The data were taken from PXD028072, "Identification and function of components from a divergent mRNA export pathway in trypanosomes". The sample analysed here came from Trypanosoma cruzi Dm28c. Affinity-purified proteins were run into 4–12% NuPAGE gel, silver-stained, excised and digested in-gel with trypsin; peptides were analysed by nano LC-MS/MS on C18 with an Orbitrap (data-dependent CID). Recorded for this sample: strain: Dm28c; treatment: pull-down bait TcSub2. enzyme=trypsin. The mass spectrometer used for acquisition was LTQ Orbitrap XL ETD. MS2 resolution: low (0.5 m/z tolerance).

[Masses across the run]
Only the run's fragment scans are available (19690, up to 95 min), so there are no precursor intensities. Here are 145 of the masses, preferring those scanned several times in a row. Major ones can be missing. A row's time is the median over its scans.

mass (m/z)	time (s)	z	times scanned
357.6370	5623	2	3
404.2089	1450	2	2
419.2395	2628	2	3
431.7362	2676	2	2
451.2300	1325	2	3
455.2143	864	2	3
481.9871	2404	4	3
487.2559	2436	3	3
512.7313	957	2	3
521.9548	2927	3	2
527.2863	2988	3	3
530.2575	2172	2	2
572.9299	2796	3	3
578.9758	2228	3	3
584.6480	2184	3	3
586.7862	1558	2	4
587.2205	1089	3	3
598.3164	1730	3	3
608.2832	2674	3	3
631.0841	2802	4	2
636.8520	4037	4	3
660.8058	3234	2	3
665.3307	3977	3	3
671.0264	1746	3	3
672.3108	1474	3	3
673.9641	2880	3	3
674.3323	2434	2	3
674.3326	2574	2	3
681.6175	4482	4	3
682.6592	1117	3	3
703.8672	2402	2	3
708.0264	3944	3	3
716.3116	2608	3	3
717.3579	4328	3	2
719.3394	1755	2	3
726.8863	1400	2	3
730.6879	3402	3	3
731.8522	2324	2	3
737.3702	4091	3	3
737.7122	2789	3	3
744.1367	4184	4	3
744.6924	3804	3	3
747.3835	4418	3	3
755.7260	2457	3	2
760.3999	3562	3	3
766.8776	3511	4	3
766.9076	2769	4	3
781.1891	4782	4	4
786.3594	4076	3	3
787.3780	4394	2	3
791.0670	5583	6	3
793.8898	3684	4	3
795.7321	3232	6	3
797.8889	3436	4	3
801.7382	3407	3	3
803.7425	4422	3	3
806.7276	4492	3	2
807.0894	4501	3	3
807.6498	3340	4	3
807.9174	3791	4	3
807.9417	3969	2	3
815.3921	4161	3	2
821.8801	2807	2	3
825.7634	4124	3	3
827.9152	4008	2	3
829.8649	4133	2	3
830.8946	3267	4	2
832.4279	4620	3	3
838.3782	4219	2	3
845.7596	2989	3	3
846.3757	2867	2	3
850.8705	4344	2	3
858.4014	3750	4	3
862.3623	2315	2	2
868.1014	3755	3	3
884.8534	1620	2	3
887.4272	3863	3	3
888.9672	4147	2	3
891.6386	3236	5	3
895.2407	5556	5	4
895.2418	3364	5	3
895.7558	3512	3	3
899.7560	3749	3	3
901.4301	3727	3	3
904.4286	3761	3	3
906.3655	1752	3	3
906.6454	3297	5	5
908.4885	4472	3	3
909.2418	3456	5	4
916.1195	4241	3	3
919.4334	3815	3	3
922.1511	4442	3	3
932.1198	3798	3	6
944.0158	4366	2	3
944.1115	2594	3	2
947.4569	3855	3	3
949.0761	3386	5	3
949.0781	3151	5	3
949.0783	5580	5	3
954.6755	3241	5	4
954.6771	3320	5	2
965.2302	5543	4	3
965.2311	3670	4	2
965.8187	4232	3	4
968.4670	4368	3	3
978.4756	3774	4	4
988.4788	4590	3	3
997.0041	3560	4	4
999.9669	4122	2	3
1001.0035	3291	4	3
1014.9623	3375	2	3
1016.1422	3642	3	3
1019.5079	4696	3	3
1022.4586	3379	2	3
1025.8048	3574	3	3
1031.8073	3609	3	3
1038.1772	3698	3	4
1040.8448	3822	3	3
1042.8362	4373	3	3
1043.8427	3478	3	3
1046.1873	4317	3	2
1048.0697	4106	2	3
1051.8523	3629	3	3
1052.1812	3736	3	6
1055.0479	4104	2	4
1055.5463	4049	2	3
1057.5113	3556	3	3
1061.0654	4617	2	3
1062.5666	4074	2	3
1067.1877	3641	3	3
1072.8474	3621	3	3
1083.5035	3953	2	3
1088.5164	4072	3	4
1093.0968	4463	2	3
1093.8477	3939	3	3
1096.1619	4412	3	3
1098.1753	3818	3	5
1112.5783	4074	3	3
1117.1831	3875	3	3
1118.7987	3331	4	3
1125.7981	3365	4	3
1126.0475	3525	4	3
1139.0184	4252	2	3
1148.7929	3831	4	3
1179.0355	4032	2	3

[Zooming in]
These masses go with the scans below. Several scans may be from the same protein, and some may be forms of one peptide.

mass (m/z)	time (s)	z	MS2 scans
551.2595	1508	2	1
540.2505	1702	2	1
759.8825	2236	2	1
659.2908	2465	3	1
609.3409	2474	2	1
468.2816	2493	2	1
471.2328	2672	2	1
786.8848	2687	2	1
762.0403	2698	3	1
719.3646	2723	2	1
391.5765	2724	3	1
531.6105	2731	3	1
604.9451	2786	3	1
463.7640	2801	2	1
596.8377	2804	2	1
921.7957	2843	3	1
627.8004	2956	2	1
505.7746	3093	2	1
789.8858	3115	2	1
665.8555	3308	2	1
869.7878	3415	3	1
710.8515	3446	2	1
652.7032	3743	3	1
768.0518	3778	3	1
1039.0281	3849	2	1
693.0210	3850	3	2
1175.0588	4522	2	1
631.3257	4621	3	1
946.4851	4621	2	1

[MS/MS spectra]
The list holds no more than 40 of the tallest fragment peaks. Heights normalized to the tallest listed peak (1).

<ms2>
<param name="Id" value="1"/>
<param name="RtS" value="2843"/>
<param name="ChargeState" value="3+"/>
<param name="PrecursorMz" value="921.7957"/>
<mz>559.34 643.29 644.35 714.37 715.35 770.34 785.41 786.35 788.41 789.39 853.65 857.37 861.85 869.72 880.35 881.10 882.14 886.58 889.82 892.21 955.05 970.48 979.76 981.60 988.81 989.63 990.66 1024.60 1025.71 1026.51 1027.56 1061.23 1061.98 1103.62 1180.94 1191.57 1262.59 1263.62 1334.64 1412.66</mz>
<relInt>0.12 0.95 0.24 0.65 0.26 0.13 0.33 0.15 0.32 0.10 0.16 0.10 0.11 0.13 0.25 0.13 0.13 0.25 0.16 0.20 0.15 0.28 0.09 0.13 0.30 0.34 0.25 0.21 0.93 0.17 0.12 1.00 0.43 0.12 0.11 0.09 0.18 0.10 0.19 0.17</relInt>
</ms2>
Ion assignments: 643.29 (y7) | 714.37 (y8) | 785.41 (y9) | 970.48 (y12) | 988.81 (y25++) | 559.34 (b6) | 788.41 (b9) | 1412.66 (b17) | 861.85 (b21++) | 989.63 (b25++) | 1025.71 (b26++) | 1061.23 (b27++) | 1334.64 (y17-NH3) | 770.34 (b9-H2O) | 644.35 (y7 isotope) | 715.35 (y8 isotope) | 786.35 (y9 isotope) | 789.39 (b9 isotope)
Sequence: MSAVAVSAAPAAGDAAAPAAAAGGAAAPAAADAK (0.60)
From: Large ribosomal subunit protein P2-B (P26795), if the peptide is right

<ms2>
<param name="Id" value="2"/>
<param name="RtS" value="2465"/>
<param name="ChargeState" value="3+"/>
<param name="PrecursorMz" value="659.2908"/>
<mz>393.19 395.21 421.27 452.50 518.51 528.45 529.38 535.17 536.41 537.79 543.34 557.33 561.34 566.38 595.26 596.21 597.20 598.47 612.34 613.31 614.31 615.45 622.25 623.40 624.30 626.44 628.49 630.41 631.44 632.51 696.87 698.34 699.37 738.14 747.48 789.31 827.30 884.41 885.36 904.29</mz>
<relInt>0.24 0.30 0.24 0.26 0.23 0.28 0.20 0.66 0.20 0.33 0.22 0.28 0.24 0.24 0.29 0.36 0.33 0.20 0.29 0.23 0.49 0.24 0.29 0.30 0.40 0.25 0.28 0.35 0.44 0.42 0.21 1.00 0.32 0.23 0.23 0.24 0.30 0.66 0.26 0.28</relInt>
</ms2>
Ion assignments: 421.27 (y3) | 535.17 (y4) | 698.34 (y5) | 827.30 (y6) | 884.41 (y7) | 789.31 (b6) | 395.21 (b6++) | 904.29 (b7) | 537.79 (b9-H2O++) | 566.38 (b10-H2O++) | 699.37 (y5 isotope) | 885.36 (y7 isotope)
Sequence: C(cam)QTHYVDSTGEYNFVR (0.90)
From: Saccharopine dehydrogenase NADP binding domain-containing protein (C4B63_6g532, A0A2V2VVZ1)

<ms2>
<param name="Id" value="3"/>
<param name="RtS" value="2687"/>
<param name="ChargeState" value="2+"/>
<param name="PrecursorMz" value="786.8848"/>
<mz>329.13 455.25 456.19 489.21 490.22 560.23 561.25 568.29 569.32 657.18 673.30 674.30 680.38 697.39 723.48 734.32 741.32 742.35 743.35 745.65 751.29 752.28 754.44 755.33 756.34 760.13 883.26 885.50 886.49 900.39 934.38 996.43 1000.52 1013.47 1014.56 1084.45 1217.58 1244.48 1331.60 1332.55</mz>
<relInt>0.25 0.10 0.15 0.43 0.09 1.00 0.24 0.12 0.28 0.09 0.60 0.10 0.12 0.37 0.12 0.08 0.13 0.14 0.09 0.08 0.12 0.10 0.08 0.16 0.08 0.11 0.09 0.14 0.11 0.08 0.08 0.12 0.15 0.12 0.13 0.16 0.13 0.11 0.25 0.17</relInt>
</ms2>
Ion assignments: 329.13 (y3) | 489.21 (y4) | 560.23 (y5) | 673.30 (y6) | 885.50 (y8) | 1000.52 (y9) | 1217.58 (y11) | 1331.60 (y12) | 900.39 (b8) | 1013.47 (b9) | 1084.45 (b10) | 1244.48 (b11) | 996.43 (b9-NH3) | 490.22 (y4 isotope) | 561.25 (y5 isotope) | 674.30 (y6 isotope) | 1332.55 (y12 isotope)
Sequence: LQNGC(cam)DVLIAC(cam)PGR (0.99)
From: RNA helicase (TCDM_06371, V5BL56)

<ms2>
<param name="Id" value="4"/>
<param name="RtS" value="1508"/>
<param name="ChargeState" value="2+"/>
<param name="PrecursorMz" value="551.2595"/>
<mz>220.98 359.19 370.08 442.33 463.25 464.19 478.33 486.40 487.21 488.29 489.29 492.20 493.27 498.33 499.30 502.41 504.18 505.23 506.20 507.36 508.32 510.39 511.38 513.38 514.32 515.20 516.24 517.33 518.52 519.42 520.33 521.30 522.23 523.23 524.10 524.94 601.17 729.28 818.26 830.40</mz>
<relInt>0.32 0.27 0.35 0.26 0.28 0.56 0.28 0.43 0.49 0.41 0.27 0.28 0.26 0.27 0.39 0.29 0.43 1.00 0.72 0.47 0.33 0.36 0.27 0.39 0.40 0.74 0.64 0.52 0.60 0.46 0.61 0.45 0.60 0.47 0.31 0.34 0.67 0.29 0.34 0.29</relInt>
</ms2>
Ion assignments: 464.19 (y4) | 601.17 (y5) | 729.28 (y6) | 830.40 (y7) | 359.19 (y3-H2O) | 442.33 (y8-H2O++)
Sequence: (ac)-SAATQHSMAR (0.75)
From: Putative iron-sulfur cluster assembly protein (C3747_7g2799c, A0A2V2XHR2), if the peptide is right

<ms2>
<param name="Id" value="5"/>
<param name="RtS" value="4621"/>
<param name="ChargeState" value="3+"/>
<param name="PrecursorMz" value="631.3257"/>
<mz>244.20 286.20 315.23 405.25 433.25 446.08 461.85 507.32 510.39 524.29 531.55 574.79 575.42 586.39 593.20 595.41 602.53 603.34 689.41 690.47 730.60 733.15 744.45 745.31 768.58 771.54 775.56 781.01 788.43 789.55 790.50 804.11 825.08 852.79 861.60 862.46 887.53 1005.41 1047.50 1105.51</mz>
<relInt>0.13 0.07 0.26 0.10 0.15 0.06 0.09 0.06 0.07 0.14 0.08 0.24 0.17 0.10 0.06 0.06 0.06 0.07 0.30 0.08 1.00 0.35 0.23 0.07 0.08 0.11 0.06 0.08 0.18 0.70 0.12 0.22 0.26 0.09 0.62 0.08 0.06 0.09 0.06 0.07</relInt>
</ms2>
Ion assignments: 244.20 (y2) | 315.23 (y3) | 575.42 (y5) | 689.41 (y6) | 788.43 (y7) | 887.53 (y8) | 1047.50 (y9) | 524.29 (y9++) | 574.79 (y10++) | 730.60 (y13++) | 804.11 (y14++) | 861.60 (y15++) | 286.20 (b3) | 433.25 (b4) | 744.45 (b7) | 1005.41 (b9) | 602.53 (b11++) | 733.15 (b13++) | 789.55 (b14++) | 825.08 (b15++) | 771.54 (y7-NH3) | 405.25 (a4) | 690.47 (y6 isotope) | 745.31 (b7 isotope)
Sequence: GIDFPDVTC(cam)VVNFIAPK (0.99)
From: RNA helicase (TCDM_06371, V5BL56)

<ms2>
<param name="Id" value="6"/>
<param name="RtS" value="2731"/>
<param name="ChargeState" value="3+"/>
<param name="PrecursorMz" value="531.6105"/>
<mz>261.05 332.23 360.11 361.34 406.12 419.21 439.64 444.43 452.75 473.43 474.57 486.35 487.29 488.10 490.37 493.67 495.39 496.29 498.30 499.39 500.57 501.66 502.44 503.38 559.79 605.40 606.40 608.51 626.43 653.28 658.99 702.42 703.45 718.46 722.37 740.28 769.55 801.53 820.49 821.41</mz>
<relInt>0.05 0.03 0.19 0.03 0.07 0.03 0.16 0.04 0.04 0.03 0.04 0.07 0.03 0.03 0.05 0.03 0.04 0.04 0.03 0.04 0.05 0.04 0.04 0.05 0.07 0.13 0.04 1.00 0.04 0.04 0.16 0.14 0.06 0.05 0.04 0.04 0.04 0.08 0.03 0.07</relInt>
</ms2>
Ion assignments: 332.23 (y3) | 419.21 (y4) | 490.37 (y5) | 605.40 (y6) | 718.46 (y7) | 502.44 (y10++) | 608.51 (y12++) | 658.99 (y13++) | 439.64 (y13+++) | 360.11 (y7++ or b3-H2O) | 606.40 (y6 isotope)
Sequence: EFTPDVSVIDASGKK (0.99)
From: a variant or close relative of RNA helicase (TCDM_06371, V5BL56)

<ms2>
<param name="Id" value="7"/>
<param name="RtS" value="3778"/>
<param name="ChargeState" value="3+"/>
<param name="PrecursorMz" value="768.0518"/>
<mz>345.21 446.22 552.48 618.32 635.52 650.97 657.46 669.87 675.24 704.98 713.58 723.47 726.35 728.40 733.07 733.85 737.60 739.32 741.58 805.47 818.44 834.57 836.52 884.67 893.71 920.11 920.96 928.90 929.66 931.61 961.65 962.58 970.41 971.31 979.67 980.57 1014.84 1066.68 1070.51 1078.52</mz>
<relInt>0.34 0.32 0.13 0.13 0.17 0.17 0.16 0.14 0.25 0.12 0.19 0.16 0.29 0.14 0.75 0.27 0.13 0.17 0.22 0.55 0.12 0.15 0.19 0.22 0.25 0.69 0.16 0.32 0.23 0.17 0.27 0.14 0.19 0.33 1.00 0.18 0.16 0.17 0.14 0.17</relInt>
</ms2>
Ion assignments: 345.21 (y3) | 446.22 (y4) | 618.32 (y6) | 675.24 (y7) | 1066.68 (b11) | 713.58 (b14++) | 893.71 (b18++) | 928.90 (b19++) | 979.67 (b20++) | 1078.52 (b22++) | 805.47 (b16-H2O++) | 884.67 (b18-H2O++) | 920.11 (b19-H2O++)
Sequence: VQNAGVVVEAVEETTTGTATPTQ (0.60)
From: Saccharopine dehydrogenase NADP binding domain-containing protein (C4B63_6g532, A0A2V2VVZ1), if the peptide is right

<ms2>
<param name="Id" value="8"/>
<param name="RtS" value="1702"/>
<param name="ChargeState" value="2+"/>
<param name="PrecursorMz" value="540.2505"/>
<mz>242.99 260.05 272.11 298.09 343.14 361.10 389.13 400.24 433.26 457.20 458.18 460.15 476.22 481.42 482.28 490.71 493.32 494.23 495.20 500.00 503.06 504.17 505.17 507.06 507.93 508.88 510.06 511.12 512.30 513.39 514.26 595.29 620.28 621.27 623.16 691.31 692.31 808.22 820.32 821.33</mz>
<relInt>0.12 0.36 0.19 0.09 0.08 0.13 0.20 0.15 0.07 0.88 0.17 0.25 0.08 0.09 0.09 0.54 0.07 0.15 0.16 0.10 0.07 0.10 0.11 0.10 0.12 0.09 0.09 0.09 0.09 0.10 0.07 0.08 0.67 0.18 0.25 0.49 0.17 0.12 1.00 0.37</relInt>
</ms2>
Ion assignments: 272.11 (y2) | 343.14 (y3) | 400.24 (y4) | 457.20 (y5) | 620.28 (y6) | 691.31 (y7) | 820.32 (y8) | 490.71 (y9++) | 260.05 (b2) | 389.13 (b3) | 460.15 (b4) | 623.16 (b5) | 808.22 (b8) | 361.10 (a3) | 458.18 (y5 isotope) | 621.27 (y6 isotope) | 692.31 (y7 isotope) | 821.33 (y8 isotope)
Sequence: VC(cam)EAYGGAPR (0.99)
From: RNA helicase (TCDM_06371, V5BL56)

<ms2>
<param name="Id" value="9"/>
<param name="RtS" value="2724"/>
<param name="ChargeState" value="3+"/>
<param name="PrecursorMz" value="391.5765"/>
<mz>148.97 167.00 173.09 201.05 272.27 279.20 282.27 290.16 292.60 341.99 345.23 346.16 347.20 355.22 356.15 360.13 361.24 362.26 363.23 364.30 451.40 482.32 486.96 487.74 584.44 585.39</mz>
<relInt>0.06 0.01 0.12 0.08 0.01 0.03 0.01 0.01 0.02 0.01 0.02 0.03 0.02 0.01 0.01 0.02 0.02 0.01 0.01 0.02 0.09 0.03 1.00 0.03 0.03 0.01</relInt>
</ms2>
Ion assignments: 584.44 (y5) | 451.40 (y8++) | 486.96 (y9++) | 201.05 (b2) | 173.09 (a2) | 585.39 (y5 isotope)
Sequence: TVAFAVPALKR (0.98)
From: RNA helicase (TCDM_06371, V5BL56)

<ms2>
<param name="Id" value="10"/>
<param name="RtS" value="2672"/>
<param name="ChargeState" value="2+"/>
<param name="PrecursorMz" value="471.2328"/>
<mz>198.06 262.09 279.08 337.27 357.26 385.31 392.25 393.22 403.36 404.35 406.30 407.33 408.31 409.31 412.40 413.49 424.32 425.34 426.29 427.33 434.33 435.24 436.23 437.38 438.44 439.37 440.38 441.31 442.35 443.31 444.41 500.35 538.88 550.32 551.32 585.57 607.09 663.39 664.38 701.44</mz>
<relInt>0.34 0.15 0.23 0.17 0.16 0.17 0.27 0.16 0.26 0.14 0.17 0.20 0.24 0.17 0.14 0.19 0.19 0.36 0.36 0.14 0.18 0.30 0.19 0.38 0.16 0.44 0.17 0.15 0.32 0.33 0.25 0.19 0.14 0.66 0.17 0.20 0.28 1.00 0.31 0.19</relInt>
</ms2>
Ion assignments: 403.36 (y3) | 550.32 (y4) | 663.39 (y5) | 279.08 (b2) | 392.25 (b3) | 551.32 (y4 isotope) | 664.38 (y5 isotope)
Sequence: MM(ox)IFVER (0.55); M(ox)MIFVER (0.35)
Localization is not certain.
From: RNA helicase (TCDM_06371, V5BL56)

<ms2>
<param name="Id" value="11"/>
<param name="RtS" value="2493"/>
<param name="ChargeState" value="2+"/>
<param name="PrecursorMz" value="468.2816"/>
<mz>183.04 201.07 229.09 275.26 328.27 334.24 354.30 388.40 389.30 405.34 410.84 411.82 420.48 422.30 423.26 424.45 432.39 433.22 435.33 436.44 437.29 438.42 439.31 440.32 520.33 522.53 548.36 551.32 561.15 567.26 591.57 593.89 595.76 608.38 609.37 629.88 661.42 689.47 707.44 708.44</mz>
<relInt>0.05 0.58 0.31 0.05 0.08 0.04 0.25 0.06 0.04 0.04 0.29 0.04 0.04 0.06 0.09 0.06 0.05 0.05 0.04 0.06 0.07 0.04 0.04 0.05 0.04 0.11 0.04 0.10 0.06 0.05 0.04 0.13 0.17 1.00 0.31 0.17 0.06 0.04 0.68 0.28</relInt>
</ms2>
Ion assignments: 275.26 (y2) | 388.40 (y3) | 551.32 (y4) | 608.38 (y5) | 707.44 (y6) | 354.30 (y6++) | 410.84 (y7++) | 229.09 (b2) | 328.27 (b3) | 548.36 (b5) | 661.42 (b6) | 689.47 (y6-H2O) | 201.07 (a2) | 609.37 (y5 isotope) | 708.44 (y6 isotope)
Sequence: DLVGYLKK (0.99)
From: RNA helicase (TCDM_06371, V5BL56)

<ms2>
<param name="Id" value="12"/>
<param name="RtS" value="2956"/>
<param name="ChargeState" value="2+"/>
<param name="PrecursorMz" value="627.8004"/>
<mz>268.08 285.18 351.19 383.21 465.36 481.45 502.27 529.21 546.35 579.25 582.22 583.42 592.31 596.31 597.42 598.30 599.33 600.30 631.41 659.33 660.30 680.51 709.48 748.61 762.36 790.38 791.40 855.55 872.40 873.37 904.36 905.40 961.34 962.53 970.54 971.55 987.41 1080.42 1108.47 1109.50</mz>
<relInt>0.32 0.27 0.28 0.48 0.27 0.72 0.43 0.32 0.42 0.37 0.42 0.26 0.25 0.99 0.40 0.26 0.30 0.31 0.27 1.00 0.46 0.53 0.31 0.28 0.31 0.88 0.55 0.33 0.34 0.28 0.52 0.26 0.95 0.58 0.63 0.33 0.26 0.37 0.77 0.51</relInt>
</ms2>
Ion assignments: 351.19 (y3) | 465.36 (y4) | 596.31 (y5) | 709.48 (y6) | 872.40 (y7) | 987.41 (y8) | 268.08 (b2) | 383.21 (b3) | 546.35 (b4) | 659.33 (b5) | 790.38 (b6) | 904.36 (b7) | 961.34 (b8) | 1108.47 (b9) | 529.21 (b4-NH3) | 631.41 (a5) | 597.42 (y5 isotope) | 660.30 (b5 isotope) | 791.40 (b6 isotope) | 905.40 (b7 isotope) | 962.53 (b8 isotope) | 1109.50 (b9 isotope)
Sequence: (pyro)-QRDYIMNGFK (0.99)
From: RNA helicase (TCDM_06371, V5BL56)

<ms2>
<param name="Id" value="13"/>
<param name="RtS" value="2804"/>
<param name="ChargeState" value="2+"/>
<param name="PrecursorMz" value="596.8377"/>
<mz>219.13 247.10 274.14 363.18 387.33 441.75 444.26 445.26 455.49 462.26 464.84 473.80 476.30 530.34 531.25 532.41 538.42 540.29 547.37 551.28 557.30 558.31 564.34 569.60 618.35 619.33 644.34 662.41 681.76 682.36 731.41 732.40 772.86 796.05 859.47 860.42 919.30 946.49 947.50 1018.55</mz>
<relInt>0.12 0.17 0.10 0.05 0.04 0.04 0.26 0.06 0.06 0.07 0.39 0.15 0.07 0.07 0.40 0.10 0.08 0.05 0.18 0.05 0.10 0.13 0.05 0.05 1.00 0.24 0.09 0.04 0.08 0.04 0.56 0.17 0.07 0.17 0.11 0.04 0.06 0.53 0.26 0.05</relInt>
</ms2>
Ion assignments: 274.14 (y2) | 387.33 (y3) | 444.26 (y4) | 531.25 (y5) | 618.35 (y6) | 731.41 (y7) | 859.47 (y8) | 946.49 (y9) | 473.80 (y9++) | 547.37 (y10++) | 247.10 (b2) | 462.26 (b4) | 662.41 (b6) | 1018.55 (b10) | 464.84 (y9-H2O++) | 538.42 (y10-H2O++) | 557.30 (b5-H2O) | 558.31 (b5-NH3) | 644.34 (b6-H2O) | 219.13 (a2) | 532.41 (y5 isotope) | 619.33 (y6 isotope) | 732.40 (y7 isotope) | 860.42 (y8 isotope) | 947.50 (y9 isotope)
Sequence: VFSQLSSGIVR (0.99)
From: RNA helicase (TCDM_06371, V5BL56)

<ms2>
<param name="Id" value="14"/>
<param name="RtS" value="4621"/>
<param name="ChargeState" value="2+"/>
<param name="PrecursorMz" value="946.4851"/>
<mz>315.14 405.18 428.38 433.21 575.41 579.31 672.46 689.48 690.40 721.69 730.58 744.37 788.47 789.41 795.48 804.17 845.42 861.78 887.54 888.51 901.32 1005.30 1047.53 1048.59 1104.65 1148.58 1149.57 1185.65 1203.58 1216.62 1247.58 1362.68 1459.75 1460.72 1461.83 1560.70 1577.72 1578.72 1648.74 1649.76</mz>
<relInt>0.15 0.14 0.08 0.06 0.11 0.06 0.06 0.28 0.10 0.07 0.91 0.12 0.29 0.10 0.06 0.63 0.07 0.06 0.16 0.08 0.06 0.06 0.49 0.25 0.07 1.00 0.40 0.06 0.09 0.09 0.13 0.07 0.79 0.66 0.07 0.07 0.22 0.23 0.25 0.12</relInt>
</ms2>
The same neutral mass as scan 5, in a different charge state and at about the same time. The peaks in common include scan 5's y3, y5, y6, y7, y8, y9, y13++ and y14++.
Ion assignments: 315.14 (y3) | 428.38 (y4) | 575.41 (y5) | 689.48 (y6) | 788.47 (y7) | 887.54 (y8) | 1047.53 (y9) | 1148.58 (y10) | 1247.58 (y11) | 1362.68 (y12) | 1459.75 (y13) | 730.58 (y13++) | 804.17 (y14++) | 433.21 (b4) | 744.37 (b7) | 845.42 (b8) | 1005.30 (b9) | 1104.65 (b10) | 1203.58 (b11) | 1577.72 (b14) | 1648.74 (b15) | 672.46 (y6-NH3) | 1185.65 (b11-H2O) | 1560.70 (b14-NH3) | 405.18 (a4) | 690.40 (y6 isotope) | 789.41 (y7 isotope) | 888.51 (y8 isotope) | 1048.59 (y9 isotope) | 1149.57 (y10 isotope) | 1460.72 (y13 isotope) | 1578.72 (b14 isotope) | 1649.76 (b15 isotope)
Sequence: GIDFPDVTC(cam)VVNFIAPK (0.99)
From: RNA helicase (TCDM_06371, V5BL56)

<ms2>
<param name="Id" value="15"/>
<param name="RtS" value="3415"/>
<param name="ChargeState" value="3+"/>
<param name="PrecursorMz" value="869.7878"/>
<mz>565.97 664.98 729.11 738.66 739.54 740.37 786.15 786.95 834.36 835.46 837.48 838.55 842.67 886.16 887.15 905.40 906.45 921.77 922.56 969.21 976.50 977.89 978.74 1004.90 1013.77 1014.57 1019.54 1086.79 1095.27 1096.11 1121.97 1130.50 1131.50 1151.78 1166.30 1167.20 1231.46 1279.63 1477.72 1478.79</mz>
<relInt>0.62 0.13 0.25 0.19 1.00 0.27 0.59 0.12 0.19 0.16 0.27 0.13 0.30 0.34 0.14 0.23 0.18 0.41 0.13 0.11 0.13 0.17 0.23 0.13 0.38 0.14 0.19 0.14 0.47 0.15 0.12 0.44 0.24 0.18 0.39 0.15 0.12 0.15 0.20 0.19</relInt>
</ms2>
Ion assignments: 834.36 (y7) | 905.40 (y8) | 976.50 (y9) | 1130.50 (y11) | 565.97 (y11++) | 1231.46 (y12) | 664.98 (y13++) | 729.11 (y14++) | 786.15 (y15++) | 842.67 (y16++) | 886.16 (y17++) | 921.77 (y18++) | 977.89 (y19++) | 1013.77 (y20++) | 1095.27 (y21++) | 1166.30 (y23++) | 837.48 (b8) | 1279.63 (b12) | 1477.72 (b14) | 739.54 (b14++) | 969.21 (y19-H2O++) | 1019.54 (b10-H2O) | 838.55 (b8 isotope) | 1131.50 (y11 isotope) | 1478.79 (b14 isotope)
Sequence: YLAAYALASLNKPTPGAADVEAIC(cam)K (0.99)
From: Large ribosomal subunit protein P2-B (P26795)

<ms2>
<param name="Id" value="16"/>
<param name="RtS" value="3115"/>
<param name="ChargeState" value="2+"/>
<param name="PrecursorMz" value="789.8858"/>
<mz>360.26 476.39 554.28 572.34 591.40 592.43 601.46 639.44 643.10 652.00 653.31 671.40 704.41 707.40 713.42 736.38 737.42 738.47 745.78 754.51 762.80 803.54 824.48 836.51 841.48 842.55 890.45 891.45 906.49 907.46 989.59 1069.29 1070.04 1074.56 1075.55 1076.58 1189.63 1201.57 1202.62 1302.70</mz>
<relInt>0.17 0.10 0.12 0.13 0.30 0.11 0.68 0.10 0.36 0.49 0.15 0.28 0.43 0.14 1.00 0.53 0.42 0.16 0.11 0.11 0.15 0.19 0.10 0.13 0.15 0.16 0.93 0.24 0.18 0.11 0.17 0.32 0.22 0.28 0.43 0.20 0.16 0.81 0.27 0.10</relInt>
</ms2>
Ion assignments: 476.39 (y5) | 591.40 (y6) | 704.41 (y7) | 803.54 (y8) | 890.45 (y9) | 989.59 (y10) | 1201.57 (y12) | 601.46 (y12++) | 1302.70 (y13) | 652.00 (y13++) | 360.26 (b3-H2O) | 572.34 (b5-H2O) | 671.40 (b6-H2O) | 592.43 (y6 isotope) | 891.45 (y9 isotope) | 1202.62 (y12 isotope)
Sequence: EFTPDVSVIDASGNK (0.99)
From: RNA helicase (TCDM_06371, V5BL56)

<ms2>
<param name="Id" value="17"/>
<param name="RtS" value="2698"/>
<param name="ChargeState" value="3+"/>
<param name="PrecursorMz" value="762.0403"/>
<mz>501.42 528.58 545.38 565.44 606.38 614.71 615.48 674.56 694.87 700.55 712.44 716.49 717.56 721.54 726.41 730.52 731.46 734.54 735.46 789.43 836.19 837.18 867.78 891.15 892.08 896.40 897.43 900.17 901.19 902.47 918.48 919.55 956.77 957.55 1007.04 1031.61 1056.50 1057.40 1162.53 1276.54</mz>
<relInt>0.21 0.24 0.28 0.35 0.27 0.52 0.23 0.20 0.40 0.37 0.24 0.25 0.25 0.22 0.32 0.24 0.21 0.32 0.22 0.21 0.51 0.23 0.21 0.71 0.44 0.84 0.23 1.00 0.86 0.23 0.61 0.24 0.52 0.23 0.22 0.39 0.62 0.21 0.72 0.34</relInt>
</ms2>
Ion assignments: 896.40 (y8) | 1056.50 (y9) | 730.52 (b6) | 501.42 (b9++) | 565.44 (b10++) | 614.71 (b11++) | 694.87 (b12++) | 1007.04 (b18++) | 712.44 (b6-H2O) | 734.54 (b13-H2O++) | 902.47 (a8) | 897.43 (y8 isotope) | 1057.40 (y9 isotope)
Sequence: VRPFTEAEAQVC(cam)PEDSPVPR (0.90)
From: Kinesin-like protein (TCDM_02185, V5B6Q5)

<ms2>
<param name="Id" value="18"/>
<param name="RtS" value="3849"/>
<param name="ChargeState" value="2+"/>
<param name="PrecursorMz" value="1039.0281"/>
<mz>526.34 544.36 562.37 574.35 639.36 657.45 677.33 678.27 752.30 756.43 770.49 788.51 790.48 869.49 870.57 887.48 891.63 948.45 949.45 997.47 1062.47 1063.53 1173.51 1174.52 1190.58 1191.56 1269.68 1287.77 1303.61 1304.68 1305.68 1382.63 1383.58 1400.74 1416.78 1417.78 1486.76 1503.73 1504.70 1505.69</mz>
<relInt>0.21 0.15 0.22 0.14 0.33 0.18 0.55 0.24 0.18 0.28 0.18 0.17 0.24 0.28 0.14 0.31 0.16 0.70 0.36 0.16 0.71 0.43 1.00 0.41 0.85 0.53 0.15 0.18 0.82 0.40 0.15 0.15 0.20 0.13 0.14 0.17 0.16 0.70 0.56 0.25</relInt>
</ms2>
Ion assignments: 562.37 (y5) | 677.33 (y6) | 790.48 (y7) | 891.63 (y8) | 948.45 (y9) | 1062.47 (y10) | 1190.58 (y11) | 1303.61 (y12) | 1416.78 (y13) | 1503.73 (y14) | 752.30 (y14++) | 574.35 (b5) | 887.48 (b8) | 1287.77 (b12) | 1400.74 (b13) | 544.36 (y5-H2O) | 1173.51 (y11-NH3) | 1486.76 (y14-NH3) | 756.43 (b7-H2O) | 869.49 (b8-H2O) | 997.47 (b9-H2O) | 1269.68 (b12-H2O) | 678.27 (y6 isotope) | 870.57 (b8-H2O isotope) | 949.45 (y9 isotope) | 1063.53 (y10 isotope) | 1174.52 (y11-NH3 isotope) | 1191.56 (y11 isotope) | 1304.68 (y12 isotope) | 1504.70 (y14 isotope)
Sequence: METLVSLIQNGTIDENTAK (0.99)
From: RNA helicase (TCDM_06371, V5BL56)

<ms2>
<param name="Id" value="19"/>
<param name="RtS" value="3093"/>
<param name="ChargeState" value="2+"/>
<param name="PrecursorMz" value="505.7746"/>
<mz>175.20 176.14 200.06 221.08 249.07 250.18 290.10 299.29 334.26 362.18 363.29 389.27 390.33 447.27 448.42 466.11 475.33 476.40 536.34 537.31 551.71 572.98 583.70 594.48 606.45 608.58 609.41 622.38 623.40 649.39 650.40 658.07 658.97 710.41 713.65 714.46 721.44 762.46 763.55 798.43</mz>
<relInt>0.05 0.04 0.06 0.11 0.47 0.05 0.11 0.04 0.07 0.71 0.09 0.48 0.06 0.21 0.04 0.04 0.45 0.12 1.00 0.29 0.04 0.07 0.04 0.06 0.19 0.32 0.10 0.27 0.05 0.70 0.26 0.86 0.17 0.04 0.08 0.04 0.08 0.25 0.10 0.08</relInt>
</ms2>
Ion assignments: 175.20 (y1) | 290.10 (y2) | 389.27 (y3) | 536.34 (y4) | 649.39 (y5) | 762.46 (y6) | 249.07 (b2) | 362.18 (b3) | 475.33 (b4) | 622.38 (b5) | 721.44 (b6) | 221.08 (a2) | 334.26 (a3) | 447.27 (a4) | 363.29 (b3 isotope) | 390.33 (y3 isotope) | 476.40 (b4 isotope) | 537.31 (y4 isotope) | 623.40 (b5 isotope) | 650.40 (y5 isotope) | 763.55 (y6 isotope)
Sequence: (pyro)-QHILFVDR (0.99)
From: RNA helicase (TCDM_06371, V5BL56)

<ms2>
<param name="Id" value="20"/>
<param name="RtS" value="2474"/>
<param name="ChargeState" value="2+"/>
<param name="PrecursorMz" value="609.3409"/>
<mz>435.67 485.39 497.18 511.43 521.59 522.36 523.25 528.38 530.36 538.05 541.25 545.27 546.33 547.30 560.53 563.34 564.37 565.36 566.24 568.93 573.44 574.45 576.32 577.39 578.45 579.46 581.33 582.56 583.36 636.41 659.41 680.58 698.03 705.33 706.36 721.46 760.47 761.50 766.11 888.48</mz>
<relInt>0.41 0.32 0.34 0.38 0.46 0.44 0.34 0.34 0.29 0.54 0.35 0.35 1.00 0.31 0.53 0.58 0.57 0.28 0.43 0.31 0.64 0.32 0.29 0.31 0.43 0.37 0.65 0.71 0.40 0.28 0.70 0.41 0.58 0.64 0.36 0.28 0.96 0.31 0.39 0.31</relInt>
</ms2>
Ion assignments: 546.33 (y5) | 659.41 (y6) | 760.47 (y7) | 888.48 (y8) | 547.30 (y5 isotope) | 761.50 (y7 isotope)
Sequence: ETVQTLNLATK (0.98)
From: Kinesin-like protein (TCDM_02185, V5B6Q5)

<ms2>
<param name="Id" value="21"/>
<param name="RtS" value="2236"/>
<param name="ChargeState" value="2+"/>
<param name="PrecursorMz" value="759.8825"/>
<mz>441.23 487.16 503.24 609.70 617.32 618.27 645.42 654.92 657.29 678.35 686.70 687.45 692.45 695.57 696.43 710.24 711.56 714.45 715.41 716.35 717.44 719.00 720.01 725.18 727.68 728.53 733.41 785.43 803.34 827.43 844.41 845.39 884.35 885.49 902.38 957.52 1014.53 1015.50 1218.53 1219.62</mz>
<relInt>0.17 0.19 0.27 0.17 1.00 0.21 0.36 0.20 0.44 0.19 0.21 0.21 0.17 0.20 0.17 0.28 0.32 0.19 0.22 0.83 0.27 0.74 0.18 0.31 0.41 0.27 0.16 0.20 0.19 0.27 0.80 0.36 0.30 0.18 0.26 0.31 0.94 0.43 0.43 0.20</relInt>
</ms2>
Ion assignments: 503.24 (y4) | 617.32 (y5) | 716.35 (y6) | 844.41 (y7) | 957.52 (y8) | 1014.53 (y9) | 1218.53 (y11) | 609.70 (y11++) | 645.42 (y12++) | 803.34 (b9) | 902.38 (b10) | 827.43 (y7-NH3) | 715.41 (y14-H2O++) | 487.16 (b6-H2O) | 657.29 (b8-H2O) | 884.35 (b10-H2O) | 618.27 (y5 isotope) | 717.44 (y6 isotope) | 845.39 (y7 isotope) | 885.49 (b10-H2O isotope) | 1015.50 (y9 isotope) | 1219.62 (y11 isotope)
Sequence: AGTAGM(ox)GLQVNENIK (0.99)
From: RNA helicase (TCDM_06371, V5BL56)

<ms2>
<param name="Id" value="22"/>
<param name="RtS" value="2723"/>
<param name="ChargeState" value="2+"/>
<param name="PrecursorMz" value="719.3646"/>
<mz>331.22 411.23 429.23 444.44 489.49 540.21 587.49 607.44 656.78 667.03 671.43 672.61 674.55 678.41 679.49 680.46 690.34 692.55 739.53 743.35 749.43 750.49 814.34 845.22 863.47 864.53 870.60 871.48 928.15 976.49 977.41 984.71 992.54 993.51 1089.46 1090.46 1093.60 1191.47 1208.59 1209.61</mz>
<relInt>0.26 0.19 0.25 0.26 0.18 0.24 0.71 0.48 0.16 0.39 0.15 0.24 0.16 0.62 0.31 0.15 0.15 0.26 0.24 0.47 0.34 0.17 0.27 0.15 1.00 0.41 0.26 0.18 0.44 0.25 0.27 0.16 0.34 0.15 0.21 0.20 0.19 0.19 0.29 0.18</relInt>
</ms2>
Ion assignments: 331.22 (y3) | 444.44 (y4) | 607.44 (y5) | 678.41 (y6) | 749.43 (y7) | 863.47 (y8) | 992.54 (y9) | 1093.60 (y10) | 1208.59 (y11) | 429.23 (b4-NH3) | 814.34 (b8-NH3) | 976.49 (b9-H2O) | 977.41 (b9-NH3) | 1089.46 (b10-H2O) | 679.49 (y6 isotope) | 750.49 (y7 isotope) | 864.53 (y8 isotope) | 993.51 (y9 isotope) | 1209.61 (y11 isotope)
Sequence: QTDTENAAYLLAK (0.99)
From: RNA helicase (TCDM_06371, V5BL56)

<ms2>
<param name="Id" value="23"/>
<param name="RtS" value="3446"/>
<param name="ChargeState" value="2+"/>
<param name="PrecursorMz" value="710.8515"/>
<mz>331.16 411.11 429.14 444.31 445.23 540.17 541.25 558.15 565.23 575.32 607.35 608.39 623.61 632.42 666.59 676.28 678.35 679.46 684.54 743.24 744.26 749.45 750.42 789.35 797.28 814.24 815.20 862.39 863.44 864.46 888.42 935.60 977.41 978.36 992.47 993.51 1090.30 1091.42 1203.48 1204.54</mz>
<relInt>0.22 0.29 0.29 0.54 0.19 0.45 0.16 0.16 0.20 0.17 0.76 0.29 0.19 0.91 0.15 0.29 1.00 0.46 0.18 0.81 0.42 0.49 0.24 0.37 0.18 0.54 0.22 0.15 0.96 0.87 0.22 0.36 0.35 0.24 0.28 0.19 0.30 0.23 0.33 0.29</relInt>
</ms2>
Relative to scan 22, the neutral mass is about 17.03 Da lighter. The peaks in common include scan 22's y3, y4, y5, y6, y7, y8 and y9.
Ion assignments: 331.16 (y3) | 444.31 (y4) | 607.35 (y5) | 678.35 (y6) | 749.45 (y7) | 863.44 (y8) | 992.47 (y9) | 429.14 (b4) | 558.15 (b5) | 743.24 (b7) | 814.24 (b8) | 977.41 (b9) | 1090.30 (b10) | 1203.48 (b11) | 411.11 (b4-H2O) | 540.17 (b5-H2O) | 797.28 (b8-NH3) | 445.23 (y4 isotope) | 541.25 (b5-H2O isotope) | 608.39 (y5 isotope) | 679.46 (y6 isotope) | 744.26 (b7 isotope) | 750.42 (y7 isotope) | 815.20 (b8 isotope) | 978.36 (b9 isotope) | 993.51 (y9 isotope) | 1091.42 (b10 isotope) | 1204.54 (b11 isotope)
Sequence: (pyro)-QTDTENAAYLLAK (0.99)
From: RNA helicase (TCDM_06371, V5BL56)

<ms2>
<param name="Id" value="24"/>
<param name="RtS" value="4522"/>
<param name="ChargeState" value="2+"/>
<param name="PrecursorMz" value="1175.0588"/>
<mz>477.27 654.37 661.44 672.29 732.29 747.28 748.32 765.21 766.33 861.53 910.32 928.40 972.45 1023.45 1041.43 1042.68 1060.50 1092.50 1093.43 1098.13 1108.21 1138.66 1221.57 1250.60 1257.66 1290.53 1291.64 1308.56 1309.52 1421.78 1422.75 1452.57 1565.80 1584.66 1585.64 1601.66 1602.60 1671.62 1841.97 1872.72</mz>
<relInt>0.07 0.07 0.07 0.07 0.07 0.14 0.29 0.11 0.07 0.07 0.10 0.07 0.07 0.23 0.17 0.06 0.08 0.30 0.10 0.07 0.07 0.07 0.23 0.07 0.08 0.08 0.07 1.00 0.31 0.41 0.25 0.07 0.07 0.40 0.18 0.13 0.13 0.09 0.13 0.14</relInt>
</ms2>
Ion assignments: 477.27 (y4) | 661.44 (y6) | 748.32 (y7) | 861.53 (y8) | 1092.50 (y10) | 1221.57 (y11) | 1308.56 (y12) | 1421.78 (y13) | 1584.66 (y14) | 1841.97 (y17) | 765.21 (b8) | 928.40 (b9) | 1041.43 (b10) | 1257.66 (b12) | 1601.66 (b15) | 1872.72 (b18) | 1290.53 (y12-H2O) | 747.28 (b8-H2O) | 910.32 (b9-H2O) | 1023.45 (b10-H2O) | 766.33 (b8 isotope) | 1093.43 (y10 isotope) | 1309.52 (y12 isotope) | 1422.75 (y13 isotope) | 1585.64 (y14 isotope) | 1602.60 (b15 isotope)
Sequence: DGYTASGLYISEC(cam)ALSALQMAK (0.90)
From: Saccharopine dehydrogenase NADP binding domain-containing protein (C4B63_6g532, A0A2V2VVZ1)

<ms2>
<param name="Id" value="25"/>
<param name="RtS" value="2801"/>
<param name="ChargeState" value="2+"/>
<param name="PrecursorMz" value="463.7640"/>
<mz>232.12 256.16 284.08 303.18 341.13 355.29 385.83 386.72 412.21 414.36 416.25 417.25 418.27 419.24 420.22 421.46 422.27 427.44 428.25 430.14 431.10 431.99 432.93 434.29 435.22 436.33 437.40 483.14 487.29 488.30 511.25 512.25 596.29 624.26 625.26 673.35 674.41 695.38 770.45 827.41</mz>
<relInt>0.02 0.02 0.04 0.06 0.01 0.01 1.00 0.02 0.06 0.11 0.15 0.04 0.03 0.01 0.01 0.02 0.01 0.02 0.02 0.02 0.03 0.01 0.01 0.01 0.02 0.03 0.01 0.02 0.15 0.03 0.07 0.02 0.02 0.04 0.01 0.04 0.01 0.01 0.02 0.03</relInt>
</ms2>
Ion assignments: 232.12 (y2) | 303.18 (y3) | 416.25 (y4) | 487.29 (y5) | 673.35 (y6) | 770.45 (y7) | 385.83 (y7++) | 827.41 (y8) | 414.36 (y8++) | 511.25 (b5) | 624.26 (b6) | 412.21 (a4) | 417.25 (y4 isotope) | 488.30 (y5 isotope) | 512.25 (b5 isotope) | 625.26 (b6 isotope) | 674.41 (y6 isotope)
Sequence: VGPWAIAGR (0.99)
From: Saccharopine dehydrogenase NADP binding domain-containing protein (C4B63_6g532, A0A2V2VVZ1)

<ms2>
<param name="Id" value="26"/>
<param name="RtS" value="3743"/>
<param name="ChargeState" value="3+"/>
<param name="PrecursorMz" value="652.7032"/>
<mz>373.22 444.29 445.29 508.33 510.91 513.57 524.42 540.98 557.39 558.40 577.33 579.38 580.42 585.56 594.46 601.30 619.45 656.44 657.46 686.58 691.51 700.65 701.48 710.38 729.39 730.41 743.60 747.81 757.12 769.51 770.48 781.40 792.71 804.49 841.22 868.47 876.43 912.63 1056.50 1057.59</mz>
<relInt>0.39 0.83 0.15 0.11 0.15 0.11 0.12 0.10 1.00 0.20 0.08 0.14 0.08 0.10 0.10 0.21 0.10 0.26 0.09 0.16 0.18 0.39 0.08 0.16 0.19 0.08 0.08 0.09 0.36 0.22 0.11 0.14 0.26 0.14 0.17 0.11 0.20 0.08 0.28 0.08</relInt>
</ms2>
Ion assignments: 444.29 (y4) | 557.39 (y5) | 656.44 (y6) | 769.51 (y7) | 540.98 (y10++) | 729.39 (b7) | 876.43 (b8) | 594.46 (b11++) | 757.12 (b14++) | 1056.50 (b10-H2O) | 585.56 (b11-H2O++) | 373.22 (y3 or b3) | 691.51 (b13-H2O++ or y13-H2O++) | 700.65 (y13++ or b13++) | 792.71 (y15++ or b15++) | 841.22 (y16++ or b16++) | 445.29 (y4 isotope) | 558.40 (y5 isotope) | 657.46 (y6 isotope) | 730.41 (b7 isotope) | 770.48 (y7 isotope) | 1057.59 (b10-H2O isotope)
Sequence: FKPSPDGFPTILVLAPTR (0.99)
From: RNA helicase (TCDM_06371, V5BL56)

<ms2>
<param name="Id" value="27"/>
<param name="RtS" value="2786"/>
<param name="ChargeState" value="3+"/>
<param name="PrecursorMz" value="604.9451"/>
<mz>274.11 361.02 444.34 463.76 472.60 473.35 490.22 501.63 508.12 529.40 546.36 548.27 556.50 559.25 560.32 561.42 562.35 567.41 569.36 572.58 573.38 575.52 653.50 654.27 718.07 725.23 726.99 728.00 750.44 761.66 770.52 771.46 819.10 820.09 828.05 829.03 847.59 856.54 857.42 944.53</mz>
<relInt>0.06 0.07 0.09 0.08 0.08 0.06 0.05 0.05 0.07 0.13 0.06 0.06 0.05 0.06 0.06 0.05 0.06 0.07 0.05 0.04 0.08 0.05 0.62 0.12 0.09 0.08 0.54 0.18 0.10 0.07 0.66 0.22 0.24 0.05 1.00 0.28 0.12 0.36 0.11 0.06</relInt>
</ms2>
Ion assignments: 548.27 (y5) | 750.44 (y7) | 444.34 (y8++) | 944.53 (y9) | 472.60 (y9++) | 529.40 (y10++) | 653.50 (y12++) | 726.99 (y13++) | 770.52 (y14++) | 828.05 (y15++) | 856.54 (y16++) | 274.11 (b3) | 361.02 (b4) | 508.12 (b5) | 718.07 (y13-H2O++) | 819.10 (y15-H2O++) | 847.59 (y16-H2O++) | 490.22 (b5-H2O) | 463.76 (b9++ or y9-H2O++)
Sequence: TGDSFTFIGHSDGC(cam)LAK (0.99)
From: RNA helicase (TCDM_06371, V5BL56)

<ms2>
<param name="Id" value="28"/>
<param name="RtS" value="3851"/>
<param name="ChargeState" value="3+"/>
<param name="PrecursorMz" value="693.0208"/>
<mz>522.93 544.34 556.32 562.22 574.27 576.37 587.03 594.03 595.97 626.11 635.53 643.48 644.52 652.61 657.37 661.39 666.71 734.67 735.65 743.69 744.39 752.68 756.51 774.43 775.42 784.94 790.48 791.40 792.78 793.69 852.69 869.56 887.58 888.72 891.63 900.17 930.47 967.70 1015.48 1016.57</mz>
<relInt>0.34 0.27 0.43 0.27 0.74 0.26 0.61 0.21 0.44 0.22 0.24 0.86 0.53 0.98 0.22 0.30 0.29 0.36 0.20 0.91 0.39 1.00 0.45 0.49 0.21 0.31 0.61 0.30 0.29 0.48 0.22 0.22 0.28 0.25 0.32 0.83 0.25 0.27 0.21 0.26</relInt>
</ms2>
Same neutral mass as scan 18, at another charge and at about the same time. Shared peaks include that scan's b5, b8, y5, y7, y8 and y14++.
Ion assignments: 562.22 (y5) | 790.48 (y7) | 891.63 (y8) | 595.97 (y11++) | 652.61 (y12++) | 752.68 (y14++) | 574.27 (b5) | 661.39 (b6) | 774.43 (b7) | 887.58 (b8) | 1015.48 (b9) | 594.03 (b11++) | 544.34 (y5-H2O) | 756.51 (b7-H2O) | 869.56 (b8-H2O) | 635.53 (b12-H2O++) | 556.32 (b5-H2O or b10-H2O++) | 775.42 (b7 isotope) | 791.40 (y7 isotope)
Sequence: METLVSLIQNGTIDENTAK (0.90)
From: RNA helicase (TCDM_06371, V5BL56)

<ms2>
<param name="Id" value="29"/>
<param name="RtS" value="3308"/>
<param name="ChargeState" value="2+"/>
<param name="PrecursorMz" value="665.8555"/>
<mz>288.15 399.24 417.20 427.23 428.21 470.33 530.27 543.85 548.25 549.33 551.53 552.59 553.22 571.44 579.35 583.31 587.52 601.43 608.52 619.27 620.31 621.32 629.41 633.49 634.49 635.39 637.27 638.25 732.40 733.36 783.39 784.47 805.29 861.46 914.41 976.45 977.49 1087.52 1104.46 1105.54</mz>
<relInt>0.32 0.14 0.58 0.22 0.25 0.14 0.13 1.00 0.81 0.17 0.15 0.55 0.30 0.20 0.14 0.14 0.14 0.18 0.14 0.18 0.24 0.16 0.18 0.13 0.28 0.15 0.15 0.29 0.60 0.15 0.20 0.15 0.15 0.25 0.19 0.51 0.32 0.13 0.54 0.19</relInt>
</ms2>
Ion assignments: 288.15 (y2) | 417.20 (y3) | 548.25 (y4) | 732.40 (y6) | 861.46 (y7) | 976.45 (y8) | 1104.46 (y9) | 552.59 (y9++) | 470.33 (b4) | 783.39 (b7) | 914.41 (b8) | 399.24 (y3-H2O) | 530.27 (y4-H2O) | 1087.52 (y9-NH3) | 543.85 (y9-H2O++) | 549.33 (y4 isotope) | 733.36 (y6 isotope) | 977.49 (y8 isotope) | 1105.54 (y9 isotope)
Sequence: LIQDEALMELR (0.99)
From: Kinesin-like protein (TCDM_02185, V5B6Q5)

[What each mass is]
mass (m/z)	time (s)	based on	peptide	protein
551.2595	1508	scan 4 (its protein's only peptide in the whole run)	(ac)-SAATQHSMAR (uncertain)	Putative iron-sulfur cluster assembly protein (A0A2V2XHR2), if the peptide is right (rests on one peptide)
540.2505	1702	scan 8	VC(cam)EAYGGAPR	RNA helicase (V5BL56)
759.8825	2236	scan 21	AGTAGM(ox)GLQVNENIK	RNA helicase (V5BL56)
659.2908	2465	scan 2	C(cam)QTHYVDSTGEYNFVR	Saccharopine dehydrogenase NADP binding domain-containing protein (A0A2V2VVZ1)
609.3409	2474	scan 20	ETVQTLNLATK	Kinesin-like protein (V5B6Q5)
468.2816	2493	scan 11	DLVGYLKK	RNA helicase (V5BL56)
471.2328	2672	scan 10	MM(ox)IFVER (site uncertain)	RNA helicase (V5BL56)
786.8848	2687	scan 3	LQNGC(cam)DVLIAC(cam)PGR	RNA helicase (V5BL56)
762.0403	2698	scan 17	VRPFTEAEAQVC(cam)PEDSPVPR	Kinesin-like protein (V5B6Q5)
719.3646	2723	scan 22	QTDTENAAYLLAK	RNA helicase (V5BL56)
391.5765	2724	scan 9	TVAFAVPALKR	RNA helicase (V5BL56)
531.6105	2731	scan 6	EFTPDVSVIDASGKK	a variant or close relative of RNA helicase (V5BL56)
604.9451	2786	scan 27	TGDSFTFIGHSDGC(cam)LAK	RNA helicase (V5BL56)
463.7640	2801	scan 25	VGPWAIAGR	Saccharopine dehydrogenase NADP binding domain-containing protein (A0A2V2VVZ1)
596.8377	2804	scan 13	VFSQLSSGIVR	RNA helicase (V5BL56)
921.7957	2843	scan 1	MSAVAVSAAPAAGDAAAPAAAAGGAAAPAAADAK (uncertain)	Large ribosomal subunit protein P2-B (P26795), if the peptide is right
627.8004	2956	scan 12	(pyro)-QRDYIMNGFK	RNA helicase (V5BL56)
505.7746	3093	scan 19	(pyro)-QHILFVDR	RNA helicase (V5BL56)
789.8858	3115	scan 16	EFTPDVSVIDASGNK	RNA helicase (V5BL56)
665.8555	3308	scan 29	LIQDEALMELR	Kinesin-like protein (V5B6Q5)
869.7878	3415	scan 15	YLAAYALASLNKPTPGAADVEAIC(cam)K	Large ribosomal subunit protein P2-B (P26795)
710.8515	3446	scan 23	(pyro)-QTDTENAAYLLAK	RNA helicase (V5BL56)
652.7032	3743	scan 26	FKPSPDGFPTILVLAPTR	RNA helicase (V5BL56)
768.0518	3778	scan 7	VQNAGVVVEAVEETTTGTATPTQ (uncertain)	Saccharopine dehydrogenase NADP binding domain-containing protein (A0A2V2VVZ1), if the peptide is right
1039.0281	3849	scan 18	METLVSLIQNGTIDENTAK	RNA helicase (V5BL56)
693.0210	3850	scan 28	METLVSLIQNGTIDENTAK	RNA helicase (V5BL56)
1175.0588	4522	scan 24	DGYTASGLYISEC(cam)ALSALQMAK	Saccharopine dehydrogenase NADP binding domain-containing protein (A0A2V2VVZ1)
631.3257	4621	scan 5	GIDFPDVTC(cam)VVNFIAPK	RNA helicase (V5BL56)
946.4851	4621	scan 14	GIDFPDVTC(cam)VVNFIAPK	RNA helicase (V5BL56)

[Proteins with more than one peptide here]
- Scans 2, 24 and 25: 3 peptides of Saccharopine dehydrogenase NADP binding domain-containing protein (C4B63_6g532, A0A2V2VVZ1). These scans cover residues 32-40, 100-115 and 330-351 of its 396 residues. Scan 7 may belong here too.
- Scans 3, 5, 6, 8, 9, 10, 11, 12, 13, 14, 16, 18, 19, 21, 22, 23, 26, 27 and 28: 16 peptides of RNA helicase (TCDM_06371, V5BL56) or of its close relatives.
- Scans 17, 20 and 29: 3 peptides of Kinesin-like protein (TCDM_02185, V5B6Q5). These scans cover residues 17-36, 332-342 and 352-362 of its 621 residues.